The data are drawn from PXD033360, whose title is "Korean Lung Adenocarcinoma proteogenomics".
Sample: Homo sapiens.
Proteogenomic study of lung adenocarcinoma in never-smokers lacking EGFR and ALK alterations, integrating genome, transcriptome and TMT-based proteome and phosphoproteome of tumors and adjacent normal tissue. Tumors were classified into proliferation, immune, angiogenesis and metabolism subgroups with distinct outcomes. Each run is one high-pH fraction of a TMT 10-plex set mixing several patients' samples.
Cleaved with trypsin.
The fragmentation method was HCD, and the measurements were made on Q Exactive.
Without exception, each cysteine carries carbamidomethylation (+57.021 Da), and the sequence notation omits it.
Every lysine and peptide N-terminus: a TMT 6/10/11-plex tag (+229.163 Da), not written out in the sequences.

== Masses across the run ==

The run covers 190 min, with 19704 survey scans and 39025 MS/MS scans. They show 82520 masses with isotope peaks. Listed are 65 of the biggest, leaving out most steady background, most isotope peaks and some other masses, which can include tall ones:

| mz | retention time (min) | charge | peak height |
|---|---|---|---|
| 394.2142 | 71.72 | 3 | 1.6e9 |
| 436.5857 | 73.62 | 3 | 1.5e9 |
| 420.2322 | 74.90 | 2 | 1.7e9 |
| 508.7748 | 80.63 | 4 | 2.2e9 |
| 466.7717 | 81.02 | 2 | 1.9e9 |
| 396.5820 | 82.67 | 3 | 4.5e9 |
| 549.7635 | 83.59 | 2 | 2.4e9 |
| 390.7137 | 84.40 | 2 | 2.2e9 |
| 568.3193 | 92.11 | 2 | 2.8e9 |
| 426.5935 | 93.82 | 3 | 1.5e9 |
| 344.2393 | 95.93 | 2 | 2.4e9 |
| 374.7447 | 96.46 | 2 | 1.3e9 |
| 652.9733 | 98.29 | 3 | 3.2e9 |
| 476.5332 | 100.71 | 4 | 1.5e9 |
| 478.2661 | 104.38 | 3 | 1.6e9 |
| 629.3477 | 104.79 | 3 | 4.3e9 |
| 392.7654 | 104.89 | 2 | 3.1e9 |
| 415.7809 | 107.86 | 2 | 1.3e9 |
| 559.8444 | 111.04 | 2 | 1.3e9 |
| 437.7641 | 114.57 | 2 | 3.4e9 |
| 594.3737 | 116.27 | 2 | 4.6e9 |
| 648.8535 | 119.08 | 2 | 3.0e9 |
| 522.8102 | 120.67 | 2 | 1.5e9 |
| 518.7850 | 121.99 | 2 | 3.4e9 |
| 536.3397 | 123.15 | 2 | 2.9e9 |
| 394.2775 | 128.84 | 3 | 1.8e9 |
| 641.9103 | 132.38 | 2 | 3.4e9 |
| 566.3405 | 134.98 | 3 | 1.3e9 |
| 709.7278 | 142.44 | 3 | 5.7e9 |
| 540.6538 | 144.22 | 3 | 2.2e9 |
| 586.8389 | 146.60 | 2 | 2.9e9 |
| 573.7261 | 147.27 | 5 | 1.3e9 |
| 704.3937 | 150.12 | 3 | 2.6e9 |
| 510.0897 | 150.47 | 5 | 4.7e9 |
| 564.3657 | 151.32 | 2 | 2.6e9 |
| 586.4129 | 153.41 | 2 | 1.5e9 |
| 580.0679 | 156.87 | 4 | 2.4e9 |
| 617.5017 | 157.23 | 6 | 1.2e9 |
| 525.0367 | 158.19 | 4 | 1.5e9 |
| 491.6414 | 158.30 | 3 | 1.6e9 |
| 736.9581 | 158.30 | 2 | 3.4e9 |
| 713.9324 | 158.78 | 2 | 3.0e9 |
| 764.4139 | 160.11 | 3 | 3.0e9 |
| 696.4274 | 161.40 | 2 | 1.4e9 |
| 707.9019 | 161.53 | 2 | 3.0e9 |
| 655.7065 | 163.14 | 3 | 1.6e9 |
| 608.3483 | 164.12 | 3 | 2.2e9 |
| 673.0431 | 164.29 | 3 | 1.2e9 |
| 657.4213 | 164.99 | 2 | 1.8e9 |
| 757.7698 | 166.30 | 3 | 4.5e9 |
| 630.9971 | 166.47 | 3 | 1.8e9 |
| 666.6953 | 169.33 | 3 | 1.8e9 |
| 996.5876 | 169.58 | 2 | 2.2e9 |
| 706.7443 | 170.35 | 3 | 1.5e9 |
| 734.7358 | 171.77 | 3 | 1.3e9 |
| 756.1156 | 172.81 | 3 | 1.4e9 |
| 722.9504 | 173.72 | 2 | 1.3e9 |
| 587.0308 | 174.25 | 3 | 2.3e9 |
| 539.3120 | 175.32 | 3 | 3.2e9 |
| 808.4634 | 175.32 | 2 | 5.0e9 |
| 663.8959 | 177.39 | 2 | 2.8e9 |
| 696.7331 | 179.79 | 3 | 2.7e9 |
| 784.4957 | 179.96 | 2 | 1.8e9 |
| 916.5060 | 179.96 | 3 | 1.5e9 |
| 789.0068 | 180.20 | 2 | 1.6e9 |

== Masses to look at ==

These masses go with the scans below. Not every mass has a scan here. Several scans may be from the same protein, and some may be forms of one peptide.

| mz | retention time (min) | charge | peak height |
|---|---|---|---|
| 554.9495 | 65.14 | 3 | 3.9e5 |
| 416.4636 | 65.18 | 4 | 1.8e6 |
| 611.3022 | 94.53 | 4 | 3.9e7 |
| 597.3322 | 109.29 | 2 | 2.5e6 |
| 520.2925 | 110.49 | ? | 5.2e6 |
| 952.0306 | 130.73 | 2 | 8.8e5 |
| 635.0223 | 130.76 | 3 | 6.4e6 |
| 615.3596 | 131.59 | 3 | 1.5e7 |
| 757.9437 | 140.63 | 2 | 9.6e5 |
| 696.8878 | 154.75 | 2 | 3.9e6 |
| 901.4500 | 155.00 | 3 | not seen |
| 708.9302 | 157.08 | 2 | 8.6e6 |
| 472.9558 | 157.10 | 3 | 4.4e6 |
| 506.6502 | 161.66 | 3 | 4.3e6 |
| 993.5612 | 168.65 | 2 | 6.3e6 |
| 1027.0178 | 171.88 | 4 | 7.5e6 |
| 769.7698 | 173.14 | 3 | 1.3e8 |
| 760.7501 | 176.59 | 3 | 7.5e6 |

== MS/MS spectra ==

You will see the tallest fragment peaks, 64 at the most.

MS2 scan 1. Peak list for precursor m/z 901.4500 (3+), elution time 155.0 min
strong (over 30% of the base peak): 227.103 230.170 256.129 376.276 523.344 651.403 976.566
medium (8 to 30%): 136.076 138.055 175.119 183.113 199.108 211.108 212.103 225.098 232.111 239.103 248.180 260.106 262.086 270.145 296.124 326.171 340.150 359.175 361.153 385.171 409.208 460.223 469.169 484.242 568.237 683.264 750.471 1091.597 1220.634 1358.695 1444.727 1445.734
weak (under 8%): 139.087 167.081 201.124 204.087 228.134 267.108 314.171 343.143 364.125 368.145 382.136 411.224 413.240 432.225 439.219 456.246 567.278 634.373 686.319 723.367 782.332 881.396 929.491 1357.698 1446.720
Putative peptide: none found

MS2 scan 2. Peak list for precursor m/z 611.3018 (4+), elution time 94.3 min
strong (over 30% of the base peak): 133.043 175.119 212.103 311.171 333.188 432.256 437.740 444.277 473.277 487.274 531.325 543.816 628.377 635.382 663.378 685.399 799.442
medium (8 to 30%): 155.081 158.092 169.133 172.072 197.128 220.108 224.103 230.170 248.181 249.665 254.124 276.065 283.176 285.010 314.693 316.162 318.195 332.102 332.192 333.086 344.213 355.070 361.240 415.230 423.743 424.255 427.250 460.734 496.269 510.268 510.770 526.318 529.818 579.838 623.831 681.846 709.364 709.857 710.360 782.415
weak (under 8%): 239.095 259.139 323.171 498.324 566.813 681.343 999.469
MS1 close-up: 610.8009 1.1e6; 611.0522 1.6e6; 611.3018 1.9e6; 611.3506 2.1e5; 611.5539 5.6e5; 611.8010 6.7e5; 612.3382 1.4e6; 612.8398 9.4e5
Putative peptide: NM(+15.99)VHPNVICDGCNGPVVGTR isolated at M+1
How sure: 0.85
Also possible: another sequence or form 0.15
Protein: Sequestosome-1 (SQSTM1, Q13501)
Fragment ions: 133.04 immonium C(cam); 158.09 y1-NH3; 175.12 y1; 230.17 whole tag; 259.14 y2-NH3; 311.17 int. PNV; 314.69 y6++; 316.16 y3-NH3; 332.10 int. GCN; 333.09 int. CDG; 333.19 y3; 344.21 b1; 415.23 y4-NH3; 424.26 int. PNVI; 427.25 b2-CH4SO; 432.26 y4; 460.73 b6-H2O++; 510.27 b7-H2O++; 510.77 b7-H2O++ isotope; 526.32 b3-CH4SO; 531.33 y5; 566.81 b8-H2O++; 628.38 y6; 663.38 b4-CH4SO; 685.40 y7; 709.36 b4-H2O; 782.42 y8-NH3; 799.44 y8; 999.47 y10-NH3

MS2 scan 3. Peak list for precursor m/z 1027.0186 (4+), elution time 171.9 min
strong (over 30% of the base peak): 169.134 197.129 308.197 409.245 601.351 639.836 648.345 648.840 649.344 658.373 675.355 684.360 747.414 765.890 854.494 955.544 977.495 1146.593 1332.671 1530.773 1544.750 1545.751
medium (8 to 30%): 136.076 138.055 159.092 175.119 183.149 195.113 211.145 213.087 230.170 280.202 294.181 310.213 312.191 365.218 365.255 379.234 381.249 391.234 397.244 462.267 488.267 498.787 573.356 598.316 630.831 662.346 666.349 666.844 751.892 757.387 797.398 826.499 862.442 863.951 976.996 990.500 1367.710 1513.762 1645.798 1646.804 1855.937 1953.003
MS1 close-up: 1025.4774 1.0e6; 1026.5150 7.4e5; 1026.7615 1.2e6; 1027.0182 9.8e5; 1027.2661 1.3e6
Putative peptide: none found

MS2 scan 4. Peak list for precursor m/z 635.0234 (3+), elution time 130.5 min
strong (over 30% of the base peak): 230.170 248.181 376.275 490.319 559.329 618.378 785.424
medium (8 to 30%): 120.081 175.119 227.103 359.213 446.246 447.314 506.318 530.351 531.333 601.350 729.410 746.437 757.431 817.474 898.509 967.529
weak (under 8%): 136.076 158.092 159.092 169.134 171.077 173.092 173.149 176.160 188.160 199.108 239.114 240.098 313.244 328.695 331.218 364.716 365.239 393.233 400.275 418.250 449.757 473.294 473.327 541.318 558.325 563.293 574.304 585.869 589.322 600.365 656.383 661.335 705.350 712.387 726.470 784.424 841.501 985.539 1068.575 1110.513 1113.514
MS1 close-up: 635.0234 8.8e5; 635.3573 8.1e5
Putative peptide: ESLPELSTAQQNK
How sure: 0.99
Protein: COP9 signalosome complex subunit 7b (COPS7B, Q9H9Q2)
Fragment ions: 173.09 int. TA; 199.11 int. PE-CO; 227.10 int. PE; 230.17 whole tag; 331.22 a1; 359.21 b1; 376.28 y1; 418.25 a2; 446.25 b2; 473.29 y2-NH3; 490.32 y2; 531.33 a3; 541.32 b3-H2O; 559.33 b3; 600.37 y3-H2O; 601.35 y3-NH3; 618.38 y3; 656.38 b4; 729.41 y11++; 746.44 y4; 757.43 a5; 785.42 b5; 817.47 y5; 898.51 b6; 967.53 b7-H2O; 985.54 b7; 1068.58 b8-H2O

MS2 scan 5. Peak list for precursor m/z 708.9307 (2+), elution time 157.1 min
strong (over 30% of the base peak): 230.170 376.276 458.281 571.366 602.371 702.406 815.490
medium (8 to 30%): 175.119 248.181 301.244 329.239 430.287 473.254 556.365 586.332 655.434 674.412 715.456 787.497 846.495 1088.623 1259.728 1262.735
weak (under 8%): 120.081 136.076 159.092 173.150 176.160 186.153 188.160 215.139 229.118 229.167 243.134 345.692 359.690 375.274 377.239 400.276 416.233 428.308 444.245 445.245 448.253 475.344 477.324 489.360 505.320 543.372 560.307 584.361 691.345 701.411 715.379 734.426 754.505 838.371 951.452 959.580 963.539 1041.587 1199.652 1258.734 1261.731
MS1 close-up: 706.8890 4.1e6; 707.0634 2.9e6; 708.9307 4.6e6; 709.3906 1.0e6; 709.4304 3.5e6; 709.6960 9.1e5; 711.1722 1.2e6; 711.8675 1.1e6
Putative peptide: VELMLPEK
How sure: 0.99
Protein: Mitochondrial pyruvate carrier 2 (MPC2, O95563)
Fragment ions: 215.14 int. EL-CO; 230.17 whole tag; 243.13 int. EL; 301.24 a1; 329.24 b1; 376.28 y1; 430.29 a2; 458.28 b2; 505.32 y2; 543.37 a3; 571.37 b3; 584.36 y3-H2O; 602.37 y3; 674.41 a4; 702.41 b4; 715.46 y4; 787.50 a5; 815.49 b5; 846.50 y5; 959.58 y6; 1041.59 b7; 1088.62 y7

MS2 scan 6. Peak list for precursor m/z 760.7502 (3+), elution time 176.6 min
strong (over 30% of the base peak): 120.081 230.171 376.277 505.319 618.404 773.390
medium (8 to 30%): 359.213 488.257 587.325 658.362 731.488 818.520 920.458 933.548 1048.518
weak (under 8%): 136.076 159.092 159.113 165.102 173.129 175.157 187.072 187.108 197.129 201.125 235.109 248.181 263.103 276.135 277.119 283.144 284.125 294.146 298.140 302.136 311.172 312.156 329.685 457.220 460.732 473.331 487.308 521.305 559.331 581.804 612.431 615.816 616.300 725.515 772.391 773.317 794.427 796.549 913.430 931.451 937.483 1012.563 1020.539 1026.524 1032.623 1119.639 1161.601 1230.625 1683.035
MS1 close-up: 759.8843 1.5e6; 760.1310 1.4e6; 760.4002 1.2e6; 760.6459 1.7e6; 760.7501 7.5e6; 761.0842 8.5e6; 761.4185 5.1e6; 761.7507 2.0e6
Putative peptide: EEVADFQLSVDSLLEK
How sure: 0.99
Protein: Probable arginine--tRNA ligase, mitochondrial (RARS2, Q5T160)
Fragment ions: 120.08 immonium F; 159.11 int. SV-CO; 173.13 int. LS-CO; 187.07 int. AD; 187.11 int. SV; 201.13 int. LS; 230.17 whole tag; 235.11 int. DF-CO; 263.10 int. DF; 276.14 int. FQ; 284.13 int. SVD-H2O; 302.14 int. SVD; 359.21 b1; 376.28 y1; 487.31 y2-H2O; 488.26 b2; 505.32 y2; 559.33 a3; 587.33 b3; 618.40 y3; 658.36 b4; 731.49 y4; 773.39 b5; 818.52 y5; 920.46 b6; 933.55 y6; 1032.62 y7; 1048.52 b7; 1119.64 y8; 1161.60 b8; 1230.63 b9-H2O

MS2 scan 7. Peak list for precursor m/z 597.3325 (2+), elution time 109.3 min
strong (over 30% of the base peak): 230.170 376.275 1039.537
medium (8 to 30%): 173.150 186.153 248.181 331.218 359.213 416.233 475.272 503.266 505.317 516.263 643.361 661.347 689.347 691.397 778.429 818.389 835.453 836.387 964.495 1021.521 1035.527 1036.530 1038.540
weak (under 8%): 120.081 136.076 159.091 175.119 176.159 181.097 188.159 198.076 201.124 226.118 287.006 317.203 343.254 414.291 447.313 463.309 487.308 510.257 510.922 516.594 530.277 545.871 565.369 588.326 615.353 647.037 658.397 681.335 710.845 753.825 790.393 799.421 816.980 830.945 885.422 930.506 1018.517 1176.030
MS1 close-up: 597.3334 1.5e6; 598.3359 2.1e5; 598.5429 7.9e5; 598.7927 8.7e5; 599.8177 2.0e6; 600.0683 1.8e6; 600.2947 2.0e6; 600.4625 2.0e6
Putative peptide: EGM(+15.99)SPAK
How sure: 0.35
Also possible: another sequence or form 0.65
Protein: Serine/threonine-protein kinase PRP4 homolog (PRP4K, Q13523), if the peptide is right
Fragment ions: 230.17 whole tag; 331.22 a1; 359.21 b1; 376.28 y1; 416.23 b2; 447.31 y2; 588.33 precursor-H2O++; 778.43 y5; 790.39 a6; 818.39 b6; 835.45 y6

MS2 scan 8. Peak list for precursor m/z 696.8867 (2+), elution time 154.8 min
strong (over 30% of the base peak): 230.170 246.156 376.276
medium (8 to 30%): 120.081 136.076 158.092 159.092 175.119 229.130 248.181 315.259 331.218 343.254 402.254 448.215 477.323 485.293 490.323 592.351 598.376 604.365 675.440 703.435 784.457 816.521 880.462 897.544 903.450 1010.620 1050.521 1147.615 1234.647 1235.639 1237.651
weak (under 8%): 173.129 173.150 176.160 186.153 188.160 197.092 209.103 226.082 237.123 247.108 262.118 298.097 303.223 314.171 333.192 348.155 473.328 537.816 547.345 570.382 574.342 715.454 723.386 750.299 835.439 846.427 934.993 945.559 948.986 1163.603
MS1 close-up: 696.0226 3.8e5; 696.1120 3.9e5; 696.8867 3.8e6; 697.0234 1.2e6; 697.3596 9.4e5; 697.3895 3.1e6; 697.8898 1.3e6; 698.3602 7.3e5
Putative peptide: IFGGVLESDAR
How sure: 0.99
Protein: HCLS1-associated protein X-1 (HAX1, O00165)
Fragment ions: 120.08 immonium F; 158.09 y1-NH3; 175.12 y1; 229.13 y2-NH3; 230.17 whole tag; 246.16 y2; 262.12 int. FGG; 315.26 a1; 343.25 b1; 448.22 y4; 490.32 b2; 547.35 b3; 604.37 b4; 675.44 a5; 703.44 b5; 816.52 b6; 846.43 y8; 903.45 y9; 945.56 b7; 1050.52 y10; 1147.62 b9

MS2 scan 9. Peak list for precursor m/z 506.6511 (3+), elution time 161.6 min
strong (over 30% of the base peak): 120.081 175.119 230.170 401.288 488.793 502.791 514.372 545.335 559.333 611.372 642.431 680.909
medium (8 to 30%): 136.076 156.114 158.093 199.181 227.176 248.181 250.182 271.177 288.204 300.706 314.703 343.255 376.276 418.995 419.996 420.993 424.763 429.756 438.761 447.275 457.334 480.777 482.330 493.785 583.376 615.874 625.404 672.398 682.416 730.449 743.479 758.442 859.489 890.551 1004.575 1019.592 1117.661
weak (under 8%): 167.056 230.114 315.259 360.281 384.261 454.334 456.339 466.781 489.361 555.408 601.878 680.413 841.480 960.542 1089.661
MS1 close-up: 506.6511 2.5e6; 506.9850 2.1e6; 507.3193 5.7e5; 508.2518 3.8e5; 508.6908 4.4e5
Putative peptide: LREFTQLLLR
How sure: 0.99
Protein: WD repeat- and FYVE domain-containing protein 4 (WDFY4, Q6ZS81)
Fragment ions: 120.08 immonium F; 158.09 y1-NH3; 175.12 y1; 199.18 int. LL-CO; 227.18 int. LL; 230.11 int. TQ; 230.17 whole tag; 250.18 b2++; 271.18 y2-NH3; 288.20 y2; 314.70 b3++; 315.26 a1; 343.26 b1; 384.26 y3-NH3; 401.29 y3; 429.76 b5-H2O++; 438.76 b5++; 482.33 b2-NH3; 493.79 b6-H2O++; 502.79 b6++; 514.37 y4; 559.33 b7++; 611.37 b3-NH3; 615.87 b8++; 625.40 y5-NH3; 642.43 y5; 743.48 y6; 758.44 b4-NH3; 859.49 b5-NH3; 890.55 y7; 1004.58 b6; 1019.59 y8; 1089.66 a7; 1117.66 b7

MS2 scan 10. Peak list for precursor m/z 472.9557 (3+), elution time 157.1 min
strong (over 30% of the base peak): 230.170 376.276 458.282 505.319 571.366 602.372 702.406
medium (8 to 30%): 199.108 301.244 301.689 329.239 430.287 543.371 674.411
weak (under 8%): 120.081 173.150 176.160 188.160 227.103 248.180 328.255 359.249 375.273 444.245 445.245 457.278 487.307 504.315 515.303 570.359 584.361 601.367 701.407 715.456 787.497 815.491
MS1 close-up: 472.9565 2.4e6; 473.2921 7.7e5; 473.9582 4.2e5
Same neutral mass as scan 5, at another charge and at about the same time. The peaks in common include scan 5's b2, b3, b4, b5, y1, y2, y3 and y4.
Putative peptide: VELMLPEK
How sure: 0.99
Protein: Mitochondrial pyruvate carrier 2 (MPC2, O95563)
Fragment ions: 199.11 int. PE-CO; 227.10 int. PE; 230.17 whole tag; 301.24 a1; 301.69 y3++; 329.24 b1; 359.25 y1-NH3; 376.28 y1; 430.29 a2; 458.28 b2; 487.31 y2-H2O; 505.32 y2; 543.37 a3; 571.37 b3; 584.36 y3-H2O; 602.37 y3; 674.41 a4; 702.41 b4; 715.46 y4; 787.50 a5; 815.49 b5

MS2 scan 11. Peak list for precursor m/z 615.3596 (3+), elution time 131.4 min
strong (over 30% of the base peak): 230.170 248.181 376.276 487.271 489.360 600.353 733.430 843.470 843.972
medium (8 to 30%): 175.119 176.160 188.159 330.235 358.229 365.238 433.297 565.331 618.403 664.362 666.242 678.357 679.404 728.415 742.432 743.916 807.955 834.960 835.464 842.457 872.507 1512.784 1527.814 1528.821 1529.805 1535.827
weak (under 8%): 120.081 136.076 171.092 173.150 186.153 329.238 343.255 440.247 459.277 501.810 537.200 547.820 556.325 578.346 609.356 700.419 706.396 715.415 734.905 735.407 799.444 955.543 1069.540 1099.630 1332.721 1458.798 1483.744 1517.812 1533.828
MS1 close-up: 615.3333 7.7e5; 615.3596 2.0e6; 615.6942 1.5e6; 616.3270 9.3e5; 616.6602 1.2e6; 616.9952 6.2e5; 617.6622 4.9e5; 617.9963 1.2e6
Putative peptide: QELQNLRDEIK
How sure: 0.99
Protein: Syntaxin-4 (STX4, Q12846)
Fragment ions: 230.17 whole tag; 330.24 a1; 358.23 b1; 376.28 y1; 459.28 a2; 487.27 b2; 489.36 y2; 501.81 y6++; 556.33 b7++; 600.35 b3; 609.36 precursor-H2O+++; 618.40 y3; 678.36 b9++; 679.40 y9++; 700.42 a4; 715.42 y4-H2O; 728.42 b4; 733.43 y4; 734.91 b10++; 735.41 y10-NH3++; 842.46 b5; 872.51 y5-NH3; 955.54 b6; 1099.63 y7-NH3

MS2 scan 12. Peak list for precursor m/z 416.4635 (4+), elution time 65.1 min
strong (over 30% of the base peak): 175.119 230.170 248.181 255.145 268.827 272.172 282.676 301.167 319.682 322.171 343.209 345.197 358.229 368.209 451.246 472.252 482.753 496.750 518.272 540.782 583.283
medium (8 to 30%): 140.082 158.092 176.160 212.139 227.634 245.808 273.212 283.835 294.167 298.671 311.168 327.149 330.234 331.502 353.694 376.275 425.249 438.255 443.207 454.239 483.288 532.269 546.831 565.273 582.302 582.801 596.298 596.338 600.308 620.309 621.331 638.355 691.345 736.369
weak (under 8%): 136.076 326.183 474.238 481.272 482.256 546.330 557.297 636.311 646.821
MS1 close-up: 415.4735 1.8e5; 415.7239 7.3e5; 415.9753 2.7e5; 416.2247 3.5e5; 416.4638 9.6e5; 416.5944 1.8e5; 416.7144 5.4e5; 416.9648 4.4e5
Putative peptide: DHRPPCAQEAPR
How sure: 0.99
Protein: Sequestosome-1 (SQSTM1, Q13501)
Fragment ions: 158.09 y1-NH3; 175.12 y1; 230.17 whole tag; 245.81 b4+++; 255.15 y2-NH3; 272.17 y2; 294.17 int. HR; 311.17 b3-NH3++; 319.68 b3++; 326.18 y3-NH3; 331.50 b6+++; 343.21 y3; 345.20 b1; 368.21 b4++; 454.24 y4-H2O; 472.25 y4; 482.26 b2; 496.75 b6++; 532.27 b7++; 582.30 y5-H2O; 583.28 y5-NH3; 596.30 b8++; 600.31 y5; 621.33 b3-NH3; 638.36 b3

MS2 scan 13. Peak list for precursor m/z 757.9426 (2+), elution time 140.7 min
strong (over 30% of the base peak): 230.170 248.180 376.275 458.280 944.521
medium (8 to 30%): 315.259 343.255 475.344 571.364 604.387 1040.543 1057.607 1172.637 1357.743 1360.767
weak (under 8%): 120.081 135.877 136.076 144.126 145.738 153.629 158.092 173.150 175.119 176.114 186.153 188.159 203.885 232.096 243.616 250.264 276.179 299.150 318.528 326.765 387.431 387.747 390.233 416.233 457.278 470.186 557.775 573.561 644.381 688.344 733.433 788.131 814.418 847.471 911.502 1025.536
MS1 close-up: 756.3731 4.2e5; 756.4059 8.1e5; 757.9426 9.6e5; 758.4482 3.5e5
Putative peptide: IDLPNEEVK
How sure: 0.99
Protein: Synaptojanin-1 (SYNJ1, O43426)
Fragment ions: 230.17 whole tag; 315.26 a1; 343.26 b1; 376.28 y1; 458.28 b2; 470.19 int. PNEE; 475.34 y2; 571.36 b3; 604.39 y3; 733.43 y4; 847.47 y5; 911.50 b6; 944.52 y6; 1040.54 b7; 1057.61 y7; 1172.64 y8

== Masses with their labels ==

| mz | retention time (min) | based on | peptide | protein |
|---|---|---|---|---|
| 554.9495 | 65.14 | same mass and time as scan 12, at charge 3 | DHRPPCAQEAPR | SQSTM1 |
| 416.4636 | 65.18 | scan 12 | DHRPPCAQEAPR | SQSTM1 |
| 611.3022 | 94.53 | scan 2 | NM(+15.99)VHPNVICDGCNGPVVGTR isolated at M+1 | SQSTM1 |
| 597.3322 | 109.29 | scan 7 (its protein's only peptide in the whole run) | EGM(+15.99)SPAK (only a guess) | PRP4K, if the peptide is right (rests on one peptide) |
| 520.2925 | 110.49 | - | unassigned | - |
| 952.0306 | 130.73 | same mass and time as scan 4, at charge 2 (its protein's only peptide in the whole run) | ESLPELSTAQQNK | COPS7B (rests on one peptide) |
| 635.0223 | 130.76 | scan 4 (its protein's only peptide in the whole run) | ESLPELSTAQQNK | COPS7B (rests on one peptide) |
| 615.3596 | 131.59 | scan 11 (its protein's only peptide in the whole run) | QELQNLRDEIK | STX4 (rests on one peptide) |
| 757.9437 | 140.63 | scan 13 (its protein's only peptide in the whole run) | IDLPNEEVK | SYNJ1 (rests on one peptide) |
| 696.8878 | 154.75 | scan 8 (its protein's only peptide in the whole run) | IFGGVLESDAR | HAX1 (rests on one peptide) |
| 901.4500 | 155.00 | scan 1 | unassigned | - |
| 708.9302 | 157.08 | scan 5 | VELMLPEK | MPC2 |
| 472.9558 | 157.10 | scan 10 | VELMLPEK | MPC2 |
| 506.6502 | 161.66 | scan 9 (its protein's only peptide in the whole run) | LREFTQLLLR | WDFY4 (rests on one peptide) |
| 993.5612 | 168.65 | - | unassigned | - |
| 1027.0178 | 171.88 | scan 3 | unassigned | - |
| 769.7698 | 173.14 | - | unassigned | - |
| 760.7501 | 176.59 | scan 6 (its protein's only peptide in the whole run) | EEVADFQLSVDSLLEK | RARS2 (rests on one peptide) |

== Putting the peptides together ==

- Scans 2 and 12: 2 peptides of Sequestosome-1 (SQSTM1, Q13501). These scans cover residues 108-139 of its 440 residues.